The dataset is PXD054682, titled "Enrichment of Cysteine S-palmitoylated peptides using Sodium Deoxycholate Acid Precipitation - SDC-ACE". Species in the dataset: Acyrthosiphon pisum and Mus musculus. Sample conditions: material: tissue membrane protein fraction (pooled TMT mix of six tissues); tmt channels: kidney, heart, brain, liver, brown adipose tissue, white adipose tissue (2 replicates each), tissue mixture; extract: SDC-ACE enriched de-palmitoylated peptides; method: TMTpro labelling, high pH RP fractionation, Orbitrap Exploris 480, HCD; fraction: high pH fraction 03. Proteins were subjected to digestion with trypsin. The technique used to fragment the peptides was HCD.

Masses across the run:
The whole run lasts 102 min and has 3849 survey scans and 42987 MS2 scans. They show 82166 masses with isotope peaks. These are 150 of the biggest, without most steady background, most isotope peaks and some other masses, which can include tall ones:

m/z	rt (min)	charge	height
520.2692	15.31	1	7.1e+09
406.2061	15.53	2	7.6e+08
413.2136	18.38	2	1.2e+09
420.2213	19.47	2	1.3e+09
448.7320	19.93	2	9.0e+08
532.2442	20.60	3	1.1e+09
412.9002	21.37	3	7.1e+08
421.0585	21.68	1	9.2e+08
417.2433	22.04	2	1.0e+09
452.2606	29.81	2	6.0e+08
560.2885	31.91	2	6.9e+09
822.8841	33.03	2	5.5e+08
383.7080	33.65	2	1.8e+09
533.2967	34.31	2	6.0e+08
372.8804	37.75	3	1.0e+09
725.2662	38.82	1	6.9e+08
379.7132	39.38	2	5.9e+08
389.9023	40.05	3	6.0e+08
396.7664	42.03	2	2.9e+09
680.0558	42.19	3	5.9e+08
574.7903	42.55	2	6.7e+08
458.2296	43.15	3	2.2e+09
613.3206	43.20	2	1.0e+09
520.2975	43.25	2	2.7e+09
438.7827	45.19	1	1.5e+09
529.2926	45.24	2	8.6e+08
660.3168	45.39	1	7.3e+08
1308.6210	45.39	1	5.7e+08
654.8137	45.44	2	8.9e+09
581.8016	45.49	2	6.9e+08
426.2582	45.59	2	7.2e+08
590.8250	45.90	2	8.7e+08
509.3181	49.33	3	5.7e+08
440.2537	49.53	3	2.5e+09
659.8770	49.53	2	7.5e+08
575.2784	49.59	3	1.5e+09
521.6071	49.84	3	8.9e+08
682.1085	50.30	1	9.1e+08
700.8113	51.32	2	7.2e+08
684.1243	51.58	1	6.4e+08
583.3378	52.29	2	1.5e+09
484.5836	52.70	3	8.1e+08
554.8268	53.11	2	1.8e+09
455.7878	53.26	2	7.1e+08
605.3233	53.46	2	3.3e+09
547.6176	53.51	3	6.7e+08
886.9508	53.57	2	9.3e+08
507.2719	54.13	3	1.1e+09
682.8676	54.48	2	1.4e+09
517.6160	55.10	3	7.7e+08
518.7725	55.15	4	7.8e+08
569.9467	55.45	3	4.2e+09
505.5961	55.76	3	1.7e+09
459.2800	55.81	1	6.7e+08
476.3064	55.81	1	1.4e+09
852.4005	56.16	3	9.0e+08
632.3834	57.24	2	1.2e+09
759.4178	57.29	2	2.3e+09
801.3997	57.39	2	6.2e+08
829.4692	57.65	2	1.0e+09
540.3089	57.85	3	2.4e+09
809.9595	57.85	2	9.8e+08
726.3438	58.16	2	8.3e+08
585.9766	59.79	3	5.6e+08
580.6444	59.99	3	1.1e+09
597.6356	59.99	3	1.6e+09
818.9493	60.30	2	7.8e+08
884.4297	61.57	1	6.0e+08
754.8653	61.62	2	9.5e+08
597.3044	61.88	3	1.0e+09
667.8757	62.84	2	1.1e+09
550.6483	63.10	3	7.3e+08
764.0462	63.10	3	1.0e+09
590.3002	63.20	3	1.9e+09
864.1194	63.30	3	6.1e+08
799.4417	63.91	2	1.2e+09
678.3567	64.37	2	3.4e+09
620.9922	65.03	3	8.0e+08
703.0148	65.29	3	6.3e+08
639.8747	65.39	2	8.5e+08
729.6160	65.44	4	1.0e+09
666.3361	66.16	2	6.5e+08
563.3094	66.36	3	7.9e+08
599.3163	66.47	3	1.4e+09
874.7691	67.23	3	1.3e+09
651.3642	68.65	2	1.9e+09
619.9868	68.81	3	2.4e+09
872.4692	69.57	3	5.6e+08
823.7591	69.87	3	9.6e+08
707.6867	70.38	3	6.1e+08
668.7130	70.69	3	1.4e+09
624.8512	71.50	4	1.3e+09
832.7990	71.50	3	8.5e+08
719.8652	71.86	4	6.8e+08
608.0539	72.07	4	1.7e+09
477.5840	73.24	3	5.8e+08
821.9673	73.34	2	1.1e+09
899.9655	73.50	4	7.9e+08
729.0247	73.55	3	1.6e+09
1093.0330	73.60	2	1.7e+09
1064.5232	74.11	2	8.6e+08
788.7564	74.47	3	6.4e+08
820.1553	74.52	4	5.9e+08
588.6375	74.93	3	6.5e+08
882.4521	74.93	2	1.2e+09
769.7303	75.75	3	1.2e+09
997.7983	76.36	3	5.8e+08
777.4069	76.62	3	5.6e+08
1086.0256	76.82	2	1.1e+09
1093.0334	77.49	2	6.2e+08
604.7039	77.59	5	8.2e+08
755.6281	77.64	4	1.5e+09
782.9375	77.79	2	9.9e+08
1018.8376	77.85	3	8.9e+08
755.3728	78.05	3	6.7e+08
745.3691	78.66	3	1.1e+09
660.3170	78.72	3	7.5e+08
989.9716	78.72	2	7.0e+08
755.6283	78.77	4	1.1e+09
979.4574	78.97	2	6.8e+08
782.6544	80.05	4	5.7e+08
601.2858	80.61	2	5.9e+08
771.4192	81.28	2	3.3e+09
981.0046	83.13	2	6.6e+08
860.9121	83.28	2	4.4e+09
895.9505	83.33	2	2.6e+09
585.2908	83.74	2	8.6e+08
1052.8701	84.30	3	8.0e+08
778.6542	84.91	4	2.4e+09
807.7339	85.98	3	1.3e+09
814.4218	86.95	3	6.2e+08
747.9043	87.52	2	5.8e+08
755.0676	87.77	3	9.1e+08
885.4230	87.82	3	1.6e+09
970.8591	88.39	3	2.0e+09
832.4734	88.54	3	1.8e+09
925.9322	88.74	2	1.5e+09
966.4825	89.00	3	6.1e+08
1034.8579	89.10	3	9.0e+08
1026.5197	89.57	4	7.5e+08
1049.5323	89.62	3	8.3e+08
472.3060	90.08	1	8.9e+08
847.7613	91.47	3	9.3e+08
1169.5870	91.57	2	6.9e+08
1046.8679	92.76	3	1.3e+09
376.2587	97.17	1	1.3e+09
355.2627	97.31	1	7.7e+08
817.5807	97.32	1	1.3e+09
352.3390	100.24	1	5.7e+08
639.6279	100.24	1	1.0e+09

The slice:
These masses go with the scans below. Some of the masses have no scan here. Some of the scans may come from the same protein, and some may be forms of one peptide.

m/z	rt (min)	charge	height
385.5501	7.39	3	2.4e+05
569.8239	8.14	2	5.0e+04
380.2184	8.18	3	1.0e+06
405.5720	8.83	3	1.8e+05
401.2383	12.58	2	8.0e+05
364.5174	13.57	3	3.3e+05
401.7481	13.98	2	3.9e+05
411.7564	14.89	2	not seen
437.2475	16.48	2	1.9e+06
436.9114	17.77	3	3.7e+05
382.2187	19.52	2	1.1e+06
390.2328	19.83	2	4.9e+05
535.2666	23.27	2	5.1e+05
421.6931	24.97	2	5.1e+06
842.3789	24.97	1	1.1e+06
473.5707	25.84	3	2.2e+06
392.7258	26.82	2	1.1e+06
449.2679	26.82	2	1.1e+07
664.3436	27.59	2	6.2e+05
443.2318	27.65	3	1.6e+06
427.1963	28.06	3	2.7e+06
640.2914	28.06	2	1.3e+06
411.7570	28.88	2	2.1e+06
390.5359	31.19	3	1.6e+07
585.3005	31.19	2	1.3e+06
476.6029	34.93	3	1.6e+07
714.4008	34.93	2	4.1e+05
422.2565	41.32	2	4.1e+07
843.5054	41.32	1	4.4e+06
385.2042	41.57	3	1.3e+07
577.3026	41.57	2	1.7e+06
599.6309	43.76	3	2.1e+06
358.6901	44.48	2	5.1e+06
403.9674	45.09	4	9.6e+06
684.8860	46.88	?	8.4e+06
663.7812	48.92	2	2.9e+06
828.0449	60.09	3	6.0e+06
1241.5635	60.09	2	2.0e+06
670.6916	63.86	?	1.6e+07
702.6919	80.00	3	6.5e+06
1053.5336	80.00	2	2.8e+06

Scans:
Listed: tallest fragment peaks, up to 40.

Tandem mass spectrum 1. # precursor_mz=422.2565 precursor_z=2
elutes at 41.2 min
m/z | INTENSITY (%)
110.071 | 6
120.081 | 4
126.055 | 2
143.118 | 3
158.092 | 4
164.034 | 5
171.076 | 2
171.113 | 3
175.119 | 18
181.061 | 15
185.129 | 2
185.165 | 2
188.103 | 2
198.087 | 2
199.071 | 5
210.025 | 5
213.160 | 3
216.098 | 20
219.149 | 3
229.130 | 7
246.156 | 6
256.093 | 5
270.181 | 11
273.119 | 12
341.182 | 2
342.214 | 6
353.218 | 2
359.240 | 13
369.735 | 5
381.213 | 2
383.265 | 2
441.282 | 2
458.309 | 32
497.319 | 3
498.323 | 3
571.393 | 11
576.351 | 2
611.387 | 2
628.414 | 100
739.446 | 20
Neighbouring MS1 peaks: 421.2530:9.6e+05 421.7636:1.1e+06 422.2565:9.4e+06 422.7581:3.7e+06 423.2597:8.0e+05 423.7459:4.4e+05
Candidates:
* SQGIVLAR | very strong
Fragment annotation: int. GI-CO at 143.118 | y1-NH3 at 158.092 | int. GI at 171.113 | y1 at 175.119 | int. LA at 185.129 | int. IV-CO at 185.165 | a2 at 188.103 | b2-H2O at 198.087 | b2-NH3 at 199.071 | int. IV at 213.160 | b2 at 216.098 | y2-NH3 at 229.130 | y2 at 246.156 | b3-NH3 at 256.093 | int. GIV at 270.181 | b3 at 273.119 | y3-NH3 at 342.214 | y3 at 359.240 | int. GIVL at 383.265 | y4-NH3 at 441.282 | y4 at 458.309 | y5 at 571.393 | y6-NH3 at 611.387 | y6 at 628.414 | y7-NH3 at 739.446

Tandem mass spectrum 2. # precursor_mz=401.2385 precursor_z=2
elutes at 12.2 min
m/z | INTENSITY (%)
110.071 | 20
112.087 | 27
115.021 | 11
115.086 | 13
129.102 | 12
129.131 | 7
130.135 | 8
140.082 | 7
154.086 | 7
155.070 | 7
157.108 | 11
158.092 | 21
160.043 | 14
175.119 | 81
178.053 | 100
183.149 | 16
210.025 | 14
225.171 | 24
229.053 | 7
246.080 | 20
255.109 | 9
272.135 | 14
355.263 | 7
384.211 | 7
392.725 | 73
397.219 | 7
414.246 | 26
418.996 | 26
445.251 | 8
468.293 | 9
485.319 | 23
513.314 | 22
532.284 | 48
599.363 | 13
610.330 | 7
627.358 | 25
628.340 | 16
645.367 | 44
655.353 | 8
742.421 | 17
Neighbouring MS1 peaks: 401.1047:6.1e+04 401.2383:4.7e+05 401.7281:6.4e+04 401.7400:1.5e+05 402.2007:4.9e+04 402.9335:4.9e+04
Candidates:
* RISGVNR | very strong
Fragment annotation: immonium R-NH3 at 112.087 | y1-H2O at 157.108 | y1-NH3 at 158.092 | y1 at 175.119 | y2-NH3 at 272.135 | prec-NH3 2+ at 392.725 | b4-NH3 at 397.219 | b4 at 414.246 | y4 at 445.251 | a5 at 485.319 | b5 at 513.314 | y5 at 532.284 | a6 at 599.363 | b6-NH3 at 610.330 | b6 at 627.358 | y6-NH3 at 628.340 | y6 at 645.367

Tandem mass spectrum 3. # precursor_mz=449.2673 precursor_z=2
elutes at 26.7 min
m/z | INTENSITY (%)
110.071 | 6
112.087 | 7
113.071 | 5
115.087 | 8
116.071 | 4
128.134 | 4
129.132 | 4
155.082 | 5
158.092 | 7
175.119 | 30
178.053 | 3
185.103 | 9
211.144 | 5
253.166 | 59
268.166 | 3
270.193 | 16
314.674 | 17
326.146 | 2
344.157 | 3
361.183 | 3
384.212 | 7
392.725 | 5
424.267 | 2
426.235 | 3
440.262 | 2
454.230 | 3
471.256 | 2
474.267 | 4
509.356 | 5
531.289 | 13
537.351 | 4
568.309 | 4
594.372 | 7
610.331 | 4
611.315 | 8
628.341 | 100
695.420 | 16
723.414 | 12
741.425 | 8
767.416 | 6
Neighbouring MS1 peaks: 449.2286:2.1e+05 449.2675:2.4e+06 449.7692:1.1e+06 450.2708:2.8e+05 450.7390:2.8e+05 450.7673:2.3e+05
Candidates:
* LRPGLGER | very strong
Fragment annotation: immonium R-NH3 at 112.087 | int. PG at 155.082 | y1-NH3 at 158.092 | y1 at 175.119 | b2-NH3 at 253.166 | int. PGL at 268.166 | b2 at 270.193 | y6 2+ at 314.674 | y3-NH3 at 344.157 | y3 at 361.183 | y7-NH3 2+ at 384.212 | y7 2+ at 392.725 | b4 at 424.267 | prec-H2O 2+ at 440.262 | int. PGLGE at 454.230 | y4 at 474.267 | a5 at 509.356 | y5 at 531.289 | b5 at 537.351 | b6 at 594.372 | y6-H2O at 610.331 | y6-NH3 at 611.315 | y6 at 628.341 | a7 at 695.420 | b7 at 723.414 | y7-NH3 at 767.416

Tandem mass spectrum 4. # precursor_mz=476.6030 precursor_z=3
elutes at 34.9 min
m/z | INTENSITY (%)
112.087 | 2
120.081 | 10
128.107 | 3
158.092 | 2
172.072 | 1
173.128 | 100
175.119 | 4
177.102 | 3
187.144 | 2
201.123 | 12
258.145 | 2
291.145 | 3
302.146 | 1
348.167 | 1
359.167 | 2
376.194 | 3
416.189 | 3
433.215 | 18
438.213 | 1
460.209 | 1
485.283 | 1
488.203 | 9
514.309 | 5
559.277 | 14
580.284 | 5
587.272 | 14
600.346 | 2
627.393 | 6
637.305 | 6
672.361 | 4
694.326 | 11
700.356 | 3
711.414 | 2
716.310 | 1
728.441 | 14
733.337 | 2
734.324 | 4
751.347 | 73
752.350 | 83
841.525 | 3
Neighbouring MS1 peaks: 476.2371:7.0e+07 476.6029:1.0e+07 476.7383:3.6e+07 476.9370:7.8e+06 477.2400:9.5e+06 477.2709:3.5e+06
Candidates:
* RGC[Carbamidomethyl]GGVITLNRPK | strong
Fragment annotation: immonium R-NH3 at 112.087 | a5 at 460.209 | b5 at 488.203 | y4 at 514.309 | a6 at 559.277 | b6 at 587.272 | y5 at 627.393 | a7 at 672.361 | b7 at 700.356 | y6-NH3 at 711.414 | y6 at 728.441 | y7 at 841.525

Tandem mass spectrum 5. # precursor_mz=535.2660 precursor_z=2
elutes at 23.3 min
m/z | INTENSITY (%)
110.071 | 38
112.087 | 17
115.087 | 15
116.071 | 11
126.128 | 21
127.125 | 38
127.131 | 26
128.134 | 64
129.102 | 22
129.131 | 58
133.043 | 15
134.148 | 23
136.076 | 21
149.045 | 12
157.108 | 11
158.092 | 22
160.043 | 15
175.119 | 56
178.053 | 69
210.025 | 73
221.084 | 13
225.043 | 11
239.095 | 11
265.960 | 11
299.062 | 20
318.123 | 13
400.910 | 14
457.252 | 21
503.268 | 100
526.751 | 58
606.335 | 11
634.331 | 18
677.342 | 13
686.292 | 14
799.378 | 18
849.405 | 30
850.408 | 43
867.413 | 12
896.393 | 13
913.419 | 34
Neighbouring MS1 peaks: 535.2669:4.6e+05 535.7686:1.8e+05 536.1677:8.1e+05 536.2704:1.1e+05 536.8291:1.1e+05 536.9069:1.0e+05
Candidates:
* RNLSYTC[Carbamidomethyl]R | strong
Fragment annotation: immonium R-NH3 at 112.087 | immonium C(cam) at 133.043 | immonium Y at 136.076 | y1-H2O at 157.108 | y1-NH3 at 158.092 | y1 at 175.119 | y2-NH3 at 318.123 | prec-NH3 2+ at 526.751 | a5 at 606.335 | b5 at 634.331 | y5 at 686.292 | y6 at 799.378 | y7-NH3 at 896.393 | y7 at 913.419

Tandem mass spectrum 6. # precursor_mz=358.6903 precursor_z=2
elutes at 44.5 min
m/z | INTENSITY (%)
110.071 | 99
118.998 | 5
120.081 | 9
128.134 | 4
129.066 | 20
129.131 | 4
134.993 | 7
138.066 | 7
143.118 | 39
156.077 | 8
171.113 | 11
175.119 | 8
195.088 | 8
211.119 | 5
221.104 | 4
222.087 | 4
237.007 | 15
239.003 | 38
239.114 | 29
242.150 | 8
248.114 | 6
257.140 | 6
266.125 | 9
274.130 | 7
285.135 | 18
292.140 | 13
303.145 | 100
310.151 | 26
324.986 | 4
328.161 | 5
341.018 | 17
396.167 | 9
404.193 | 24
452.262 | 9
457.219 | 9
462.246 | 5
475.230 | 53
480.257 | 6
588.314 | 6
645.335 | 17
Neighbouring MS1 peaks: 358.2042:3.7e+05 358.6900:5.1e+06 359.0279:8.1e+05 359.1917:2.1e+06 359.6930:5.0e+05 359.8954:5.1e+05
Candidates:
* AGIATHF | very strong
Fragment annotation: immonium H at 110.071 | immonium F at 120.081 | b2 at 129.066 | int. GI-CO at 143.118 | int. GI at 171.113 | int. TH-CO at 211.119 | int. TH-H2O at 221.104 | int. TH at 239.114 | b3 at 242.150 | y2-H2O at 285.135 | int. ATH-H2O at 292.140 | y2 at 303.145 | int. ATH at 310.151 | y3 at 404.193 | y4-H2O at 457.219 | y4 at 475.230 | y5 at 588.314 | y6 at 645.335

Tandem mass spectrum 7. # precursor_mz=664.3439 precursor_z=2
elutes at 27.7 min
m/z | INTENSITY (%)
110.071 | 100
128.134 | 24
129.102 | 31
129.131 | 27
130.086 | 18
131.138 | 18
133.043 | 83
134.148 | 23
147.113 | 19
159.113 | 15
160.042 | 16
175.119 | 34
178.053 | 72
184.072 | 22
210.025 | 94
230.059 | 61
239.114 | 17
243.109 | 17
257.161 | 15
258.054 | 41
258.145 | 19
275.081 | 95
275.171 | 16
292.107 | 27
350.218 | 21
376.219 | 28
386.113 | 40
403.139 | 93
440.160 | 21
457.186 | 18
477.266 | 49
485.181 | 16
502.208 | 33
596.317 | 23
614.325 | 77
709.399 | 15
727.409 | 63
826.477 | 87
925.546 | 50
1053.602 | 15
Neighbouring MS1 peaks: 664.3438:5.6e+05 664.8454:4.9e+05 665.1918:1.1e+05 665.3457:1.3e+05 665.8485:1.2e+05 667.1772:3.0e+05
Candidates:
* C[Carbamidomethyl]NQVVLHTTQK | very strong
Fragment annotation: immonium H at 110.071 | y1-H2O at 129.102 | y1-NH3 at 130.086 | a1 at 133.043 | y1 at 147.113 | int. HT at 239.114 | int. NQ at 243.109 | y2-H2O at 257.161 | b2-NH3 at 258.054 | y2-NH3 at 258.145 | b2 at 275.081 | y2 at 275.171 | int. VLH at 350.218 | y3 at 376.219 | b3-NH3 at 386.113 | b3 at 403.139 | y4 at 477.266 | b4-NH3 at 485.181 | b4 at 502.208 | y5-H2O at 596.317 | y5 at 614.325 | y6-H2O at 709.399 | y6 at 727.409 | y7 at 826.477 | y8 at 925.546 | y9 at 1053.602

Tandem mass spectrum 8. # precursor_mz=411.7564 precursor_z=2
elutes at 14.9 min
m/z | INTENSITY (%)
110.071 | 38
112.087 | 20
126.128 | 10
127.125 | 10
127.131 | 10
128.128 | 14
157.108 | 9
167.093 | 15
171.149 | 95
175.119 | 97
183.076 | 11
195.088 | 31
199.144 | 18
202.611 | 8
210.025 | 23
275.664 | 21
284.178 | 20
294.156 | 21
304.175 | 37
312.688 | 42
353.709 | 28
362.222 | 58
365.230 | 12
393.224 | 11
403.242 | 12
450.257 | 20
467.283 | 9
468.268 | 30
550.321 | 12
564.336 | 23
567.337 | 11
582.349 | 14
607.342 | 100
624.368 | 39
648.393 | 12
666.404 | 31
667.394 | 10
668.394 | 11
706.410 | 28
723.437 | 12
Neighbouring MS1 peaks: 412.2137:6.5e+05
Candidates:
* HVGVVRR | weak
* VHGVVRR | very weak
Fragment annotation, taking the likeliest candidate: immonium H at 110.071 | immonium R-NH3 at 112.087 | y1-H2O at 157.108 | y1 at 175.119 | b3 at 294.156 | a4 at 365.230 | b4 at 393.224 | prec-NH3 2+ at 403.242 | b6 at 648.393

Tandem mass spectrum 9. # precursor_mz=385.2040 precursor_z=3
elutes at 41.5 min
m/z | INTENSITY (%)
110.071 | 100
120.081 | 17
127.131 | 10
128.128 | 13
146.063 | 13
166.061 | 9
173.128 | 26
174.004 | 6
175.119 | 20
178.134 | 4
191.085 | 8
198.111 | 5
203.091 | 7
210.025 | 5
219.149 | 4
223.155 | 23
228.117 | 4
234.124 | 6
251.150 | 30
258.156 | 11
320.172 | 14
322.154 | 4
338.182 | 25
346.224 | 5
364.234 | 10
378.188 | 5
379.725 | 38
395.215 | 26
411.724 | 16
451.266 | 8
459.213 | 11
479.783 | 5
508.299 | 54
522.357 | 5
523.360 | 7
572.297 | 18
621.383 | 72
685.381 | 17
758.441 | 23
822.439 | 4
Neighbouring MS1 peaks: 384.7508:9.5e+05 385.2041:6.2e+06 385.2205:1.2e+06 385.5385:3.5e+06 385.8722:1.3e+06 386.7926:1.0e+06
Candidates:
* MSIHLIHM[Oxidation]R | very strong
Fragment annotation: immonium H at 110.071 | y1 at 175.119 | a2 at 191.085 | y2-CH4SO at 258.156 | int. SIH-H2O at 320.172 | y2 at 322.154 | int. SIH at 338.182 | int. IHL at 364.234 | y6-CH4SO 2+ at 379.725 | y3-CH4SO at 395.215 | y6 2+ at 411.724 | int. SIHL at 451.266 | y3 at 459.213 | y4-CH4SO at 508.299 | y4 at 572.297 | y5-CH4SO at 621.383 | y5 at 685.381 | y6-CH4SO at 758.441 | y6 at 822.439

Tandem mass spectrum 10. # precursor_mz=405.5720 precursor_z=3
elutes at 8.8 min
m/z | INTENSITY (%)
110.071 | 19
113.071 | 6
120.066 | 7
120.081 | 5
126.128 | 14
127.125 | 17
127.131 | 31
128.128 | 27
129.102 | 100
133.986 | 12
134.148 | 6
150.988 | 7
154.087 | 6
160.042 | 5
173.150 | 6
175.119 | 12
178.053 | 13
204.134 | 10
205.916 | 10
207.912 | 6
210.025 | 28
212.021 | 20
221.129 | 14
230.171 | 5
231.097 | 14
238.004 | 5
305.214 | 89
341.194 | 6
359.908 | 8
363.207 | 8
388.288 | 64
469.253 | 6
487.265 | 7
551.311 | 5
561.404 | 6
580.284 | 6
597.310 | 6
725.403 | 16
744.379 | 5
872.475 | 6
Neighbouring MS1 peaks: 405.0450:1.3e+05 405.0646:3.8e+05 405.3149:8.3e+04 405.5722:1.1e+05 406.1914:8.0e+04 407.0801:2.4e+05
Candidates:
* IKTFKQQHGK | very strong
Fragment annotation: immonium H at 110.071 | immonium F at 120.081 | y1-H2O at 129.102 | y2 at 204.134 | y3 at 341.194 | y6 2+ at 363.207 | y4 at 469.253 | y8 2+ at 487.265 | y9 2+ at 551.311 | y5-NH3 at 580.284 | y5 at 597.310 | y6 at 725.403 | y7 at 872.475

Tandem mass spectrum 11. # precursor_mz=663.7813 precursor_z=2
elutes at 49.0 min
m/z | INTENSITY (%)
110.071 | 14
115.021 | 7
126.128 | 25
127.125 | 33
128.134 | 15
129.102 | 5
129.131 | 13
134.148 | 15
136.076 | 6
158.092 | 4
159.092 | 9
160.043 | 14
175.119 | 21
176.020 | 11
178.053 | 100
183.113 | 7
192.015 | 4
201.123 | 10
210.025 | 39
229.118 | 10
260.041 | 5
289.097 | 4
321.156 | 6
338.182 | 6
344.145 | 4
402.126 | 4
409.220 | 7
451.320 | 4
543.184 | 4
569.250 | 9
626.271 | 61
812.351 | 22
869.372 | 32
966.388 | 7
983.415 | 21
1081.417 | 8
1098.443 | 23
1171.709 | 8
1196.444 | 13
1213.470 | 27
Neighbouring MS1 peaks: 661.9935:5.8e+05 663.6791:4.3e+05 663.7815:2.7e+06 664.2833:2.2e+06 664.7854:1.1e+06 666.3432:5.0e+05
Candidates:
* IDDNGWGC[Carbamidomethyl]AYR | very strong
Fragment annotation: immonium Y at 136.076 | y1-NH3 at 158.092 | immonium W at 159.092 | y1 at 175.119 | a2 at 201.123 | b2 at 229.118 | int. GC[Carbamidomethyl]A at 289.097 | y2-NH3 at 321.156 | y2 at 338.182 | b3 at 344.145 | int. DDNG at 402.126 | y3 at 409.220 | y4 at 569.250 | y5 at 626.271 | y6 at 812.351 | y7 at 869.372 | y8-NH3 at 966.388 | y8 at 983.415 | y9-NH3 at 1081.417 | y9 at 1098.443 | y10-NH3 at 1196.444 | y10 at 1213.470

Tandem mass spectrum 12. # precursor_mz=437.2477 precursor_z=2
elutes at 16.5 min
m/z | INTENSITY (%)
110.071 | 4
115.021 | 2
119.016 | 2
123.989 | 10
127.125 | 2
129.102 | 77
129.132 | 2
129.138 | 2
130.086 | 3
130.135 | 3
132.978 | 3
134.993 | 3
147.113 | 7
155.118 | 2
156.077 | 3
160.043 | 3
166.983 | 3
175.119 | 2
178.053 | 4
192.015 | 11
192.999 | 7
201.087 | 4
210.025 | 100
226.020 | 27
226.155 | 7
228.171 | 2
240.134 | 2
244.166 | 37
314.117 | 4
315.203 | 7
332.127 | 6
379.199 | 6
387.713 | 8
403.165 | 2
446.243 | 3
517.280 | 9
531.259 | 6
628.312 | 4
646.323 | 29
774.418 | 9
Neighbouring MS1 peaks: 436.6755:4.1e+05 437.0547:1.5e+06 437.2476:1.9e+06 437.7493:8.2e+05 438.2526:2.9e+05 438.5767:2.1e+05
Candidates:
* VKEAMAPK | very strong
Fragment annotation: y1-H2O at 129.102 | y1-NH3 at 130.086 | y1 at 147.113 | y2-H2O at 226.155 | b2 at 228.171 | y2 at 244.166 | int. EAM-H2O at 314.117 | y3 at 315.203 | int. EAM at 332.127 | y7-NH3 2+ at 379.199 | y7 2+ at 387.713 | int. EAMA at 403.165 | y4 at 446.243 | y5 at 517.280 | y6-H2O at 628.312 | y6 at 646.323 | y7 at 774.418

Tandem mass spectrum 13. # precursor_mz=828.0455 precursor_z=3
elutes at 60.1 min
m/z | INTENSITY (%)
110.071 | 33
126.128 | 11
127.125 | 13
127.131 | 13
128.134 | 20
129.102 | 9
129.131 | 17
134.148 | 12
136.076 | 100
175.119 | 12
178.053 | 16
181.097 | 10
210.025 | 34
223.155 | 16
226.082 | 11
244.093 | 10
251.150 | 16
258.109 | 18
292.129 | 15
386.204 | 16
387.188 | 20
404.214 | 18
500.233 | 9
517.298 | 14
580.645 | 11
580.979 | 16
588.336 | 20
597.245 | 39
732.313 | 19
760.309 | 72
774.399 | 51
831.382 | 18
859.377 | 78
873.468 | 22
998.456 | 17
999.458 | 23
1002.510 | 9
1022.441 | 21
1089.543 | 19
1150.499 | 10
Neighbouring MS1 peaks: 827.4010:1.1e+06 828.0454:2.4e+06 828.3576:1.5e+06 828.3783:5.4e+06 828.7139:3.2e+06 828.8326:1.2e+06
Candidates:
* HIDC[Carbamidomethyl]AYVYQNESEVGEAIQEK | very strong
Fragment annotation: immonium H at 110.071 | y1-H2O at 129.102 | immonium Y at 136.076 | a2 at 223.155 | int. NE-H2O at 226.082 | int. NE at 244.093 | b2 at 251.150 | int. QE at 258.109 | int. YQ at 292.129 | y3-H2O at 386.204 | y3-NH3 at 387.188 | y3 at 404.214 | y4 at 517.298 | y5 at 588.336 | b5 at 597.245 | a6 at 732.313 | b6 at 760.309 | y7 at 774.399 | a7 at 831.382 | b7 at 859.377 | y8 at 873.468 | y9 at 1002.510 | b8 at 1022.441 | y10 at 1089.543 | b9 at 1150.499

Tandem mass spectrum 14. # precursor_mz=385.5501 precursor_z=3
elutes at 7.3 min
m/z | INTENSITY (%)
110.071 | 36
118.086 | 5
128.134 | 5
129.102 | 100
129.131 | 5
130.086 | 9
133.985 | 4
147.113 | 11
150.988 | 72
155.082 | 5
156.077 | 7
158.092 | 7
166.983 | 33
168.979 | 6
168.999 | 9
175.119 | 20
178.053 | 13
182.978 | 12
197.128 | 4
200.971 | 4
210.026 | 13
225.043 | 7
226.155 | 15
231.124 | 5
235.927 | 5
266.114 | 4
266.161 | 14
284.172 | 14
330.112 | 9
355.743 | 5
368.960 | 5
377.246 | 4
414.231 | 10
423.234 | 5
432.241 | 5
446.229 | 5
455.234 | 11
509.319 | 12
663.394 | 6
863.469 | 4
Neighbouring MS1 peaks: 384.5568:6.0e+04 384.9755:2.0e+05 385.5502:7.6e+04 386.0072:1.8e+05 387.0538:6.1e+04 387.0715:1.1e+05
Candidates:
* VKEAM[Oxidation]APKHK | strong
Fragment annotation: immonium H at 110.071 | y1-H2O at 129.102 | y1-NH3 at 130.086 | y1 at 147.113 | y2-H2O at 266.161 | y2 at 284.172 | y8-H2O 2+ at 455.234 | y4 at 509.319 | y6-CH4SO at 663.394 | y8-CH4SO at 863.469

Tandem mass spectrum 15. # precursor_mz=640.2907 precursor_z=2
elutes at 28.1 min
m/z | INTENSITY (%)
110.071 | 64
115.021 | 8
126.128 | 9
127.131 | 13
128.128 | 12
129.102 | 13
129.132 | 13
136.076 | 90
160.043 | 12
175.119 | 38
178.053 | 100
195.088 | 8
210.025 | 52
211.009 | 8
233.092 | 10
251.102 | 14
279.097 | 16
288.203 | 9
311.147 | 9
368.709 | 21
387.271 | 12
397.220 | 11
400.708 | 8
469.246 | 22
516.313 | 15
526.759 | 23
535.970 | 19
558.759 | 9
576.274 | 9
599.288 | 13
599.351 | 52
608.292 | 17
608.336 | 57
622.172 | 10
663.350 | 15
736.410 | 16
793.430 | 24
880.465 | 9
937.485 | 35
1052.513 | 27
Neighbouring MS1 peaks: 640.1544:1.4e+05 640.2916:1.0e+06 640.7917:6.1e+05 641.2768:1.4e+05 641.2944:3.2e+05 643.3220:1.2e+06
Candidates:
* YDGSGHM[Oxidation]EVLR | very strong
Fragment annotation: immonium H at 110.071 | immonium Y at 136.076 | y1 at 175.119 | a2 at 251.102 | b2 at 279.097 | y2 at 288.203 | y6-CH4SO 2+ at 368.709 | y3 at 387.271 | y6 2+ at 400.708 | y4 at 516.313 | y10-CH4SO 2+ at 526.759 | y10 2+ at 558.759 | y5-CH4SO at 599.351 | prec-CH4SO 2+ at 608.292 | y5 at 663.350 | y6-CH4SO at 736.410 | y7-CH4SO at 793.430 | y8-CH4SO at 880.465 | y9-CH4SO at 937.485 | y10-CH4SO at 1052.513

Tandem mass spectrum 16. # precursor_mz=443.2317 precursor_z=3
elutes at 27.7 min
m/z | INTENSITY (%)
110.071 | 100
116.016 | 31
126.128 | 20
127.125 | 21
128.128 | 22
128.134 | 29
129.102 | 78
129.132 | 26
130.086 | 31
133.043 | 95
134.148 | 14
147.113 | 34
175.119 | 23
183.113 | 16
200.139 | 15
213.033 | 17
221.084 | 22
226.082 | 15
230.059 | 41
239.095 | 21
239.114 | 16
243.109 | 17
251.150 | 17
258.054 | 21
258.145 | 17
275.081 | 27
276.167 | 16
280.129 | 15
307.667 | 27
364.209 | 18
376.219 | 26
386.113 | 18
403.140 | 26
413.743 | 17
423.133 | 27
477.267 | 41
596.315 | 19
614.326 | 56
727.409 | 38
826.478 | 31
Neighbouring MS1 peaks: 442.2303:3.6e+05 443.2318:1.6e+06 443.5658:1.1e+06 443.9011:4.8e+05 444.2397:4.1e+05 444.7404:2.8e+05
The same neutral mass as scan 7, in a different charge state and at about the same time. Recurring here: scan 7's b2, b3, y1, y3, y4, y5, y6 and y7.
Candidates:
* C[Carbamidomethyl]NQVVLHTTQK | very strong
Fragment annotation: immonium H at 110.071 | y1-H2O at 129.102 | y1-NH3 at 130.086 | a1 at 133.043 | y1 at 147.113 | int. HT at 239.114 | int. NQ at 243.109 | int. LH at 251.150 | b2-NH3 at 258.054 | y2-NH3 at 258.145 | b2 at 275.081 | y5 2+ at 307.667 | y6 2+ at 364.209 | y3 at 376.219 | b3-NH3 at 386.113 | b3 at 403.140 | y7 2+ at 413.743 | y4 at 477.267 | y5-H2O at 596.315 | y5 at 614.326 | y6 at 727.409 | y7 at 826.478

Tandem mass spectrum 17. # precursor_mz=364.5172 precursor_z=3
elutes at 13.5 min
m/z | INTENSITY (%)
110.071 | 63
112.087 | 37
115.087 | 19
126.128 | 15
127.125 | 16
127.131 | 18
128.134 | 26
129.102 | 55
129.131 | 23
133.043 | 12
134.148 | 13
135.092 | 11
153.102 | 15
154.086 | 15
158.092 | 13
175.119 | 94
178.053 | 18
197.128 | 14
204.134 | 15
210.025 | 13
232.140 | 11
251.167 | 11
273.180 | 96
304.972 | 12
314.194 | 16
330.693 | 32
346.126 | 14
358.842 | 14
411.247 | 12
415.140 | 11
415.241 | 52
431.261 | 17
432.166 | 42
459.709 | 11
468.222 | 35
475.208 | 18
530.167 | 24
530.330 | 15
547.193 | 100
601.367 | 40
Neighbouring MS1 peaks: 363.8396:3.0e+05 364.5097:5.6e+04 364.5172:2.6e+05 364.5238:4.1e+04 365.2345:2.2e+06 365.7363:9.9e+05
Candidates:
* RC[Carbamidomethyl]DDLTRR | very strong
Fragment annotation: immonium R-NH3 at 112.087 | immonium C(cam) at 133.043 | y1-NH3 at 158.092 | y1 at 175.119 | y4 2+ at 273.180 | y2-NH3 at 314.194 | y5 2+ at 330.693 | prec-NH3 3+ at 358.842 | b3-NH3 at 415.140 | y3-NH3 at 415.241 | b3 at 432.166 | y7-NH3 2+ at 459.709 | y7 2+ at 468.222 | b4-NH3 at 530.167 | b4 at 547.193

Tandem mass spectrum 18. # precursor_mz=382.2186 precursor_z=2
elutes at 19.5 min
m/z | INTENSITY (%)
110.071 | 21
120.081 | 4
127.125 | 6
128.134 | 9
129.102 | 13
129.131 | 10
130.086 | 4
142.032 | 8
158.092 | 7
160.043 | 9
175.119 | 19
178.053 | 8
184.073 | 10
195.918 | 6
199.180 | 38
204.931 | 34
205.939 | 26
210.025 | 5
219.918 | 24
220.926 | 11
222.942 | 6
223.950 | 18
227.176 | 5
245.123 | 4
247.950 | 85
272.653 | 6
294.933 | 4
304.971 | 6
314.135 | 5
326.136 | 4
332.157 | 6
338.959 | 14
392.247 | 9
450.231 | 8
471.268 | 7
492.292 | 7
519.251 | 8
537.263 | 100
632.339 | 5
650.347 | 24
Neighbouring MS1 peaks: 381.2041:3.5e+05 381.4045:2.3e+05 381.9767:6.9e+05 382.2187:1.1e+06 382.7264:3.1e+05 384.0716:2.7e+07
Candidates:
* IISTSSR | very weak
* LLSTSSR | very weak
* LISTSSR | very weak
* ILSTSSR | very weak
Fragment annotation, taking the likeliest candidate: y1-NH3 at 158.092 | y1 at 175.119 | a2 at 199.180 | b2 at 227.176 | y2-NH3 at 245.123 | y3-NH3 at 332.157 | y4 at 450.231 | y5-H2O at 519.251 | y5 at 537.263 | y6-H2O at 632.339 | y6 at 650.347

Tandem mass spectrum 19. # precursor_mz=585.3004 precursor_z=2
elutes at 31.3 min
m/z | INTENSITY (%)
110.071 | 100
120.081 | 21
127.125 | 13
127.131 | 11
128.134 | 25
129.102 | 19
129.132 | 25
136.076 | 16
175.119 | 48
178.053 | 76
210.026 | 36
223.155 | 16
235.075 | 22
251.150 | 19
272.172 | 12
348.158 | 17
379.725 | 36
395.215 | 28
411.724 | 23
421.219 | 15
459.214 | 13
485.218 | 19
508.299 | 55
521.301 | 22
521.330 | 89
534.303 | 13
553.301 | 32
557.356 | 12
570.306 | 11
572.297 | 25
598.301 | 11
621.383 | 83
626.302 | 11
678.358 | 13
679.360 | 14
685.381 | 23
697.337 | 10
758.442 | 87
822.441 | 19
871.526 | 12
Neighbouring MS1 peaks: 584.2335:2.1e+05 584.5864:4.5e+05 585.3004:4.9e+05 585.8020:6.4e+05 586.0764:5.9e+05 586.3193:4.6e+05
Relative to scan 9, this peptide measures about 16.00 Da heavier. The peaks in common include scan 9's y1, y3, y4, y5, y6 and y6 2+.
Candidates:
* M[Oxidation]SIHLIHM[Oxidation]R | very strong
Fragment annotation: immonium H at 110.071 | y1 at 175.119 | b2 at 235.075 | b3 at 348.158 | y6-CH4SO 2+ at 379.725 | y3-CH4SO at 395.215 | y6 2+ at 411.724 | b4-CH4SO at 421.219 | y3 at 459.214 | b4 at 485.218 | y4-CH4SO at 508.299 | b5-CH4SO at 534.303 | prec-CH4SO 2+ at 553.301 | a5 at 570.306 | y4 at 572.297 | b5 at 598.301 | y5-CH4SO at 621.383 | y5 at 685.381 | y6-CH4SO at 758.442 | y6 at 822.441 | y7-CH4SO at 871.526

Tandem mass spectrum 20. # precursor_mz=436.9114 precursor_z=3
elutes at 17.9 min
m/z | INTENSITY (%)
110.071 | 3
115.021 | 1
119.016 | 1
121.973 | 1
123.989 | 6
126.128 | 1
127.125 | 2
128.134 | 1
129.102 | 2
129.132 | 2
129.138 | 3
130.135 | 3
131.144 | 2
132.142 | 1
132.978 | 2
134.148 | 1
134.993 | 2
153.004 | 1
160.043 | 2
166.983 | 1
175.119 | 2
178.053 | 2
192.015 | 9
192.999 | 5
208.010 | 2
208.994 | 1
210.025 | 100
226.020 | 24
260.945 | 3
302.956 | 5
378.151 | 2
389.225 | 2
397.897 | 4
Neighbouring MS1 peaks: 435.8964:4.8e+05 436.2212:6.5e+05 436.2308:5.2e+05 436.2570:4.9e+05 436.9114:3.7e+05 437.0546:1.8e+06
Candidates: none found

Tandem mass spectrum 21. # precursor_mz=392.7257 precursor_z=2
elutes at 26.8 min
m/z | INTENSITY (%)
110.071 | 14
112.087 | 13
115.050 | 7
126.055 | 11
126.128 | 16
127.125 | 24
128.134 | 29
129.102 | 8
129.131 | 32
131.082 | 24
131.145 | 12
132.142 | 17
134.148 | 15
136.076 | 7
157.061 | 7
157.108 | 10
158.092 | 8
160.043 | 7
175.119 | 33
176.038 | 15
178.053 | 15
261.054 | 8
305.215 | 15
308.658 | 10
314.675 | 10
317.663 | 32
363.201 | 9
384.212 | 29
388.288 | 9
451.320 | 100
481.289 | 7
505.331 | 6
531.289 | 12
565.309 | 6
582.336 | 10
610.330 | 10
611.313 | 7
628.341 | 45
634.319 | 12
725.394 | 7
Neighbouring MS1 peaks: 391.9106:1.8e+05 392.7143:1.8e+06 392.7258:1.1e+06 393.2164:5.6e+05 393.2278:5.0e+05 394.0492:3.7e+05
Against scan 3, this peptide measures about 113.08 Da lighter. The two peak together, so the shorter may have broken off the longer in the ion source. Shared peaks include scan 3's y1, y5, y6 and y6 2+. Shifted by that mass: that scan's b6 to 481.289 (b5 here), b7 to 610.330 (b6 here).
Candidates:
* RPGLGER | weak
* RPVAGER | weak
Fragment annotation, taking the likeliest candidate: immonium R-NH3 at 112.087 | y1-H2O at 157.108 | y1-NH3 at 158.092 | y1 at 175.119 | y6 2+ at 314.675 | prec-NH3 2+ at 384.212 | b5 at 481.289 | y5 at 531.289 | a6 at 582.336 | b6 at 610.330 | y6-NH3 at 611.313 | y6 at 628.341

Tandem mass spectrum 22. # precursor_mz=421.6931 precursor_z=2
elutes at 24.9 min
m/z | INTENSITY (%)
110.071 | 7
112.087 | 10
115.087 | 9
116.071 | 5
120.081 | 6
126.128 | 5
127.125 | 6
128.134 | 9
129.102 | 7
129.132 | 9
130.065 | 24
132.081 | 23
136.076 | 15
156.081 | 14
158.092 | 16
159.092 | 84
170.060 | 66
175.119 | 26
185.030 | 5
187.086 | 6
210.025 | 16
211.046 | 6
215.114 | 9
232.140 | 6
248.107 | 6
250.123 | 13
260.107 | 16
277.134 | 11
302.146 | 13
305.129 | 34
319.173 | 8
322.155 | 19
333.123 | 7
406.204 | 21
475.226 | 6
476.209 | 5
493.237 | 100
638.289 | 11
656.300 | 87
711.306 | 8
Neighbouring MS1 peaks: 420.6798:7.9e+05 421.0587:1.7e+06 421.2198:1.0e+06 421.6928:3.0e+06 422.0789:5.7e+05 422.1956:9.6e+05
Candidates:
* WYSSSGR | very strong
Fragment annotation: immonium R-NH3 at 112.087 | immonium Y at 136.076 | y1-NH3 at 158.092 | immonium W at 159.092 | y1 at 175.119 | y2-NH3 at 215.114 | y2 at 232.140 | y3-NH3 at 302.146 | y3 at 319.173 | a2 at 322.155 | y4 at 406.204 | y5-H2O at 475.226 | y5-NH3 at 476.209 | y5 at 493.237 | y6-H2O at 638.289 | y6 at 656.300

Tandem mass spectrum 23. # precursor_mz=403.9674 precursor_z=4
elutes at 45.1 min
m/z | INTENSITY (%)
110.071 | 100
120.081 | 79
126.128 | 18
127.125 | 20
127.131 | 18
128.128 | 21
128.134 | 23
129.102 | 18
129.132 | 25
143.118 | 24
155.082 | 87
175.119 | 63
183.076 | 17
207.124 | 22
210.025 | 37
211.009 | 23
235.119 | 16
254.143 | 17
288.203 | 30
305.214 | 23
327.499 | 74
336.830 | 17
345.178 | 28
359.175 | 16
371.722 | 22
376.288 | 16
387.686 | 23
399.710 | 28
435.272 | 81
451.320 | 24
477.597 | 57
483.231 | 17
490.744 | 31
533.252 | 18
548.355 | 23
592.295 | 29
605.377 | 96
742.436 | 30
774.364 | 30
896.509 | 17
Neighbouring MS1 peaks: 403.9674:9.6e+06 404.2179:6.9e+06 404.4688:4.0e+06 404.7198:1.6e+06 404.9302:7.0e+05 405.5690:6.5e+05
Candidates:
* [Gln->pyro-Glu]-QASGRPHGPHGLFLR | very strong
Fragment annotation: immonium H at 110.071 | immonium F at 120.081 | a2 at 155.082 | y1 at 175.119 | b2 at 183.076 | int. PH-CO at 207.124 | int. PH at 235.119 | y2 at 288.203 | b10 3+ at 336.830 | b7 2+ at 359.175 | y6 2+ at 371.722 | b8 2+ at 387.686 | prec-NH3 4+ at 399.710 | y3 at 435.272 | y13 3+ at 477.597 | b5 at 483.231 | b11 2+ at 533.252 | y4 at 548.355 | y5 at 605.377 | y6 at 742.436 | b8 at 774.364 | y8 at 896.509

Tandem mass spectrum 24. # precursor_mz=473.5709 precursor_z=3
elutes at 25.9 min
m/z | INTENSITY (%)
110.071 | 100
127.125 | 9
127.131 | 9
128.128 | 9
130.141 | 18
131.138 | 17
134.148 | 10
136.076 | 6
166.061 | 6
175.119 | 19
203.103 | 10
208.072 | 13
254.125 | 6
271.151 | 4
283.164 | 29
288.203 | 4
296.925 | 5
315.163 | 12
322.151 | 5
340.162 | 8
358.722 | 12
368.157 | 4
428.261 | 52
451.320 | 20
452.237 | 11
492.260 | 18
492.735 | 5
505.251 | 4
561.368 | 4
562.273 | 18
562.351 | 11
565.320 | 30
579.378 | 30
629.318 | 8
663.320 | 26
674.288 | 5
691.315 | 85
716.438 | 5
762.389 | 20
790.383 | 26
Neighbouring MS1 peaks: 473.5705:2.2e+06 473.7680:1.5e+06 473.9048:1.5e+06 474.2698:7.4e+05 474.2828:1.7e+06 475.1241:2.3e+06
Candidates:
* NRYAGEVHGM[Oxidation]IR | very strong
Fragment annotation: immonium H at 110.071 | immonium Y at 136.076 | y1 at 175.119 | b2-NH3 at 254.125 | b2 at 271.151 | y5-CH4SO 2+ at 283.164 | y2 at 288.203 | y5 2+ at 315.163 | y4-CH4SO at 428.261 | prec-CH4SO 3+ at 452.237 | y4 at 492.260 | b9 2+ at 492.735 | b4 at 505.251 | b5 at 562.273 | y5-CH4SO at 565.320 | y5 at 629.318 | a6 at 663.320 | b6-NH3 at 674.288 | b6 at 691.315 | a7 at 762.389 | b7 at 790.383

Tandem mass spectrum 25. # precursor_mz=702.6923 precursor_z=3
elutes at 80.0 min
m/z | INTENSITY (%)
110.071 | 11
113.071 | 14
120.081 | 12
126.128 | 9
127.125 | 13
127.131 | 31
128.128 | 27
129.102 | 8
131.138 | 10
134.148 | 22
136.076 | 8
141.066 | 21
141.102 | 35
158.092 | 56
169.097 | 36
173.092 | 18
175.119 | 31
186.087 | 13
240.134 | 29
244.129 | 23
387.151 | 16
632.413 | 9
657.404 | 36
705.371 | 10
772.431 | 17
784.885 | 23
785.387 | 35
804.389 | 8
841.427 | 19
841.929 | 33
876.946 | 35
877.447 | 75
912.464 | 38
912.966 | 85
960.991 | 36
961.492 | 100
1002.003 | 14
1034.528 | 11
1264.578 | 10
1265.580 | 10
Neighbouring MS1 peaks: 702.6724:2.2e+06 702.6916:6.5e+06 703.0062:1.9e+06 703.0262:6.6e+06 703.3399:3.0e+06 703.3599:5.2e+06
Candidates:
* NAPAALC[Carbamidomethyl]AFRFDDVQAAIR | very strong
Fragment annotation: immonium F at 120.081 | a2 at 158.092 | y1 at 175.119 | b2 at 186.087 | int. APA at 240.134 | y6 at 657.404 | y7 at 772.431 | y13 2+ at 784.885 | y13 2+ iso1 at 785.387 | y14 2+ at 841.427 | y14 2+ iso1 at 841.929 | y15 2+ at 876.946 | y16 2+ at 912.464 | y17 2+ at 960.991 | y9 at 1034.528

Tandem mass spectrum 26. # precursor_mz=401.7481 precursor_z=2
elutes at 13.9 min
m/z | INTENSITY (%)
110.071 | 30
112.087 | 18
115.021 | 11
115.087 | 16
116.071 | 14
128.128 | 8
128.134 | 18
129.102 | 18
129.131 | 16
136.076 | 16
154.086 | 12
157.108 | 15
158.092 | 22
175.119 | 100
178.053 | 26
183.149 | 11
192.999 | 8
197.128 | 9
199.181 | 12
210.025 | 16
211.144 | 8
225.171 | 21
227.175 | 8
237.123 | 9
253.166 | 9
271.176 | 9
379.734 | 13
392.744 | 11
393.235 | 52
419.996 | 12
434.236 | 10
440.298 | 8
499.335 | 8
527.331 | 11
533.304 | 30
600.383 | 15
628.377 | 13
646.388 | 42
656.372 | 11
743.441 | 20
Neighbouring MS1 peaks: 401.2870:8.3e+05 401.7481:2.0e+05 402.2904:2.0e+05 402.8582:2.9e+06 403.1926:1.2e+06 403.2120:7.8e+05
Candidates:
* RLVASTR | very strong
Fragment annotation: immonium R-NH3 at 112.087 | y1-H2O at 157.108 | y1-NH3 at 158.092 | y1 at 175.119 | b2-NH3 at 253.166 | prec-H2O 2+ at 392.744 | prec-NH3 2+ at 393.235 | y4 at 434.236 | b4 at 440.298 | a5 at 499.335 | b5 at 527.331 | y5 at 533.304 | a6 at 600.383 | b6 at 628.377 | y6 at 646.388

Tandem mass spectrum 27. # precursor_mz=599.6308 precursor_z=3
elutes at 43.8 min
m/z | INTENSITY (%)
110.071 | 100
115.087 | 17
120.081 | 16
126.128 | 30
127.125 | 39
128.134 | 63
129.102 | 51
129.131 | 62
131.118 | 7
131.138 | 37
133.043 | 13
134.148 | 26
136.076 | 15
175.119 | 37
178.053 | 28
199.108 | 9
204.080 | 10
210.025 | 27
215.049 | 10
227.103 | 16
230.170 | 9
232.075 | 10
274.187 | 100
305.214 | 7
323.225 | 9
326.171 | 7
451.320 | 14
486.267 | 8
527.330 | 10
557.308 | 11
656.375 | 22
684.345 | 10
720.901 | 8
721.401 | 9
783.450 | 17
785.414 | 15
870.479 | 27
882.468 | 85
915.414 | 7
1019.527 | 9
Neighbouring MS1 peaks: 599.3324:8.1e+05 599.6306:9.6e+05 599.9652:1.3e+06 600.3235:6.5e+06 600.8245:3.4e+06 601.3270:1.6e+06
Candidates:
* AC[Carbamidomethyl]KEAAFHPEVAPDVR | very strong
Fragment annotation: immonium H at 110.071 | immonium F at 120.081 | immonium C(cam) at 133.043 | y1 at 175.119 | int. PE-CO at 199.108 | a2 at 204.080 | int. PE at 227.103 | b2 at 232.075 | y2 at 274.187 | int. PEV at 326.171 | y4 at 486.267 | y5 at 557.308 | y6 at 656.375 | y7 at 785.414 | y8 at 882.468 | b8 at 915.414 | y9 at 1019.527

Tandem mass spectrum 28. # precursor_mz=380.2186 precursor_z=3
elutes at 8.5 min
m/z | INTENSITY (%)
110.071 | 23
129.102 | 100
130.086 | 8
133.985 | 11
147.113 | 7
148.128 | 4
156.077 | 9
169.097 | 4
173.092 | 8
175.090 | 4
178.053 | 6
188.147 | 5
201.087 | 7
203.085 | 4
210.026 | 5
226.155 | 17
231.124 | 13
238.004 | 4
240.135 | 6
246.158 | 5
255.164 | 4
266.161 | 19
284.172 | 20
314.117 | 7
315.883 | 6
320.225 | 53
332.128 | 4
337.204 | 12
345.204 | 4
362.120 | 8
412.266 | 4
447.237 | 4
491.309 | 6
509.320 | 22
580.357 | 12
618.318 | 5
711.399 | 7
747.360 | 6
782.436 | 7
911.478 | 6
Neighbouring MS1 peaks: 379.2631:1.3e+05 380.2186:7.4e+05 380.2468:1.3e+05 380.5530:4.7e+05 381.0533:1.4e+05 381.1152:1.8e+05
Relative to scan 14, this peptide measures about 15.99 Da lighter. The peaks in common include that scan's y1, y2 and y4.
Candidates:
* VKEAMAPKHK | very strong
Fragment annotation: immonium H at 110.071 | y1-H2O at 129.102 | y1-NH3 at 130.086 | y1 at 147.113 | y4 2+ at 255.164 | y2-H2O at 266.161 | y2 at 284.172 | int. EAM-H2O at 314.117 | int. EAM at 332.128 | y3 at 412.266 | y8-H2O 2+ at 447.237 | y4-H2O at 491.309 | y4 at 509.320 | y5 at 580.357 | y6 at 711.399 | y7 at 782.436 | y8 at 911.478

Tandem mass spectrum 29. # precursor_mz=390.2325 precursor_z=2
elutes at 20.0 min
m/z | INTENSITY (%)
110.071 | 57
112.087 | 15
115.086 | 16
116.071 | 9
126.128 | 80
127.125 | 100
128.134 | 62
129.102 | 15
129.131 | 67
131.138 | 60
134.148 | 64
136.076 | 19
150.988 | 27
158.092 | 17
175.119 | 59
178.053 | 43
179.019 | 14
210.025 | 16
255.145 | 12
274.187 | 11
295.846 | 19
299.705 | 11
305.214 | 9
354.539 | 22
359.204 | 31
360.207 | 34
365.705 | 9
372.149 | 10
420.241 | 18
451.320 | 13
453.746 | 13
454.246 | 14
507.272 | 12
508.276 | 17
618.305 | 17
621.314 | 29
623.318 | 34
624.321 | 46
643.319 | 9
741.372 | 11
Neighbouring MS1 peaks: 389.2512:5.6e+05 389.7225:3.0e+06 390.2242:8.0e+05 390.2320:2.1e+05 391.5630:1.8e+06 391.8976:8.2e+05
Candidates: no peptide assigned

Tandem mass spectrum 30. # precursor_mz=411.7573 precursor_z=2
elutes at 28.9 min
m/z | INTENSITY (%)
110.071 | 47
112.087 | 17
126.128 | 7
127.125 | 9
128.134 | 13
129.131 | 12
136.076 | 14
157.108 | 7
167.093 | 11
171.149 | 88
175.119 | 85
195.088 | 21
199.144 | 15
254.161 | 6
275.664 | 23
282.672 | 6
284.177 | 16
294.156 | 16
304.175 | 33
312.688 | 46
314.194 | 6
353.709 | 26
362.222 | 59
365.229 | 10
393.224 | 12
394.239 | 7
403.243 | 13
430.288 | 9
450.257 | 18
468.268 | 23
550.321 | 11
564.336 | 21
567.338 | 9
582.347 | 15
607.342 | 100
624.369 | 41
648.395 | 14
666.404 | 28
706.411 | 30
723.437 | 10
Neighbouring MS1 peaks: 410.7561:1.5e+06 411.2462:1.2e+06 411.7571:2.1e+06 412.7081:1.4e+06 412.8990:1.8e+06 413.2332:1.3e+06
Candidates:
* HVGVVRR | very weak
* VHGVVRR | very weak
Fragment annotation, taking the likeliest candidate: immonium H at 110.071 | immonium R-NH3 at 112.087 | y1-H2O at 157.108 | y1 at 175.119 | b3 at 294.156 | y2-NH3 at 314.194 | a4 at 365.229 | b4 at 393.224 | prec-NH3 2+ at 403.243 | y3 at 430.288 | b6 at 648.395

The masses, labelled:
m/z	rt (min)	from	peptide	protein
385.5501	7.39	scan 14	VKEAM[Oxidation]APKHK	CSN2 of Bos taurus, a contaminant
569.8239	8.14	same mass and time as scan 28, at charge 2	VKEAMAPKHK	CSN2 of Bos taurus, a contaminant
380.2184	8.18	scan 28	VKEAMAPKHK	CSN2 of Bos taurus, a contaminant
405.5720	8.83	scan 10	IKTFKQQHGK	Cs
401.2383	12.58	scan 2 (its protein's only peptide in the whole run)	RISGVNR	Ndufa1 (rests on one peptide)
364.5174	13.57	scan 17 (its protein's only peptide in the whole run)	RC[Carbamidomethyl]DDLTRR	Ddx17 (rests on one peptide)
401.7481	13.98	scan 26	RLVASTR	Epm2aip1
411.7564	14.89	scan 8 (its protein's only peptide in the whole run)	HVGVVRR (only a guess)	Uncharacterized protein (A0A8R2NU33), if the peptide is right (rests on one peptide)
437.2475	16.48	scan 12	VKEAMAPK	CSN2 of Bos taurus, a contaminant
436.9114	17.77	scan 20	unlabelled	-
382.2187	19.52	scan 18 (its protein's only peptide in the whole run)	IISTSSR (I or L uncertain)	Bscl2 (or a close relative) (rests on one peptide)
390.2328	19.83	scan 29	unlabelled	-
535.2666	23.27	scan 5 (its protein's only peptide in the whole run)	RNLSYTC[Carbamidomethyl]R	Nr2f2 (or a close relative) (rests on one peptide)
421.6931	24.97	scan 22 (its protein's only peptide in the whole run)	WYSSSGR	Slc22a6 (rests on one peptide)
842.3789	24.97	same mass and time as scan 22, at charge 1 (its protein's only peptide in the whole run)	WYSSSGR	Slc22a6 (rests on one peptide)
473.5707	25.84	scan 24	NRYAGEVHGM[Oxidation]IR	Pi4ka
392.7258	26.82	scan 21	RPGLGER (uncertain)	Gabra1 (or a close relative), if the peptide is right
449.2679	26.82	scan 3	LRPGLGER	Gabra1 (or a close relative)
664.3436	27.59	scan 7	C[Carbamidomethyl]NQVVLHTTQK	Plxnd1
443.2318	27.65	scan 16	C[Carbamidomethyl]NQVVLHTTQK	Plxnd1
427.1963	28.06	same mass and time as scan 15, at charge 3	YDGSGHM[Oxidation]EVLR	Lrp1
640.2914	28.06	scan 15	YDGSGHM[Oxidation]EVLR	Lrp1
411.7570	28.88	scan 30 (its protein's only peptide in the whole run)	HVGVVRR (only a guess)	Uncharacterized protein (A0A8R2NU33), if the peptide is right (rests on one peptide)
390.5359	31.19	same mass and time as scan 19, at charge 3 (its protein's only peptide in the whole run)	M[Oxidation]SIHLIHM[Oxidation]R	Higd1a (rests on one peptide)
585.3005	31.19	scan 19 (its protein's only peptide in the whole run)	M[Oxidation]SIHLIHM[Oxidation]R	Higd1a (rests on one peptide)
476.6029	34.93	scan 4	RGC[Carbamidomethyl]GGVITLNRPK	Hibch
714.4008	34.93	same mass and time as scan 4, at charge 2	RGC[Carbamidomethyl]GGVITLNRPK	Hibch
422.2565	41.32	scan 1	SQGIVLAR	Cyp2d22
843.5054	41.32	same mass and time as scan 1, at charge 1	SQGIVLAR	Cyp2d22
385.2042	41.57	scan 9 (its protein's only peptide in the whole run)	MSIHLIHM[Oxidation]R	Higd1a (rests on one peptide)
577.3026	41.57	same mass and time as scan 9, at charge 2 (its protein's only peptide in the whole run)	MSIHLIHM[Oxidation]R	Higd1a (rests on one peptide)
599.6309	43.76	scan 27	AC[Carbamidomethyl]KEAAFHPEVAPDVR	Tln1
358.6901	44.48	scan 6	AGIATHF	Hibch
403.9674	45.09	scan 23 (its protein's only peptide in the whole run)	[Gln->pyro-Glu]-QASGRPHGPHGLFLR	Gpaa1 (rests on one peptide)
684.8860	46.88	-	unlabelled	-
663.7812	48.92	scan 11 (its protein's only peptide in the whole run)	IDDNGWGC[Carbamidomethyl]AYR	Ufsp2 (rests on one peptide)
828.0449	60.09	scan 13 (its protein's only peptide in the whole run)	HIDC[Carbamidomethyl]AYVYQNESEVGEAIQEK	Akr1b10 (rests on one peptide)
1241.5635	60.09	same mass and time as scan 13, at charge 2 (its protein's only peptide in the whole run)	HIDC[Carbamidomethyl]AYVYQNESEVGEAIQEK	Akr1b10 (rests on one peptide)
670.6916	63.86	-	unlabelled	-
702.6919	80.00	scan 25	NAPAALC[Carbamidomethyl]AFRFDDVQAAIR	Plxnd1
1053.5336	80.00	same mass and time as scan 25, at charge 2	NAPAALC[Carbamidomethyl]AFRFDDVQAAIR	Plxnd1

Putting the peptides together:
- Scans 4 and 6: 2 peptides of 3-hydroxyisobutyryl-CoA hydrolase, mitochondrial (Hibch, Q8QZS1). These scans cover residues 42-54 and 209-215 of its 385 residues.
- Scans 7, 16 and 25: 2 peptides of Plexin-D1 (Plxnd1, Q3UH93). These scans cover residues 385-403 and 810-820 of its 1925 residues.
- Scans 12, 14 and 28: 2 peptides of Beta-casein (CSN2, P02666, Bos taurus), a common contaminant. These scans cover residues 113-122 of its 224 residues.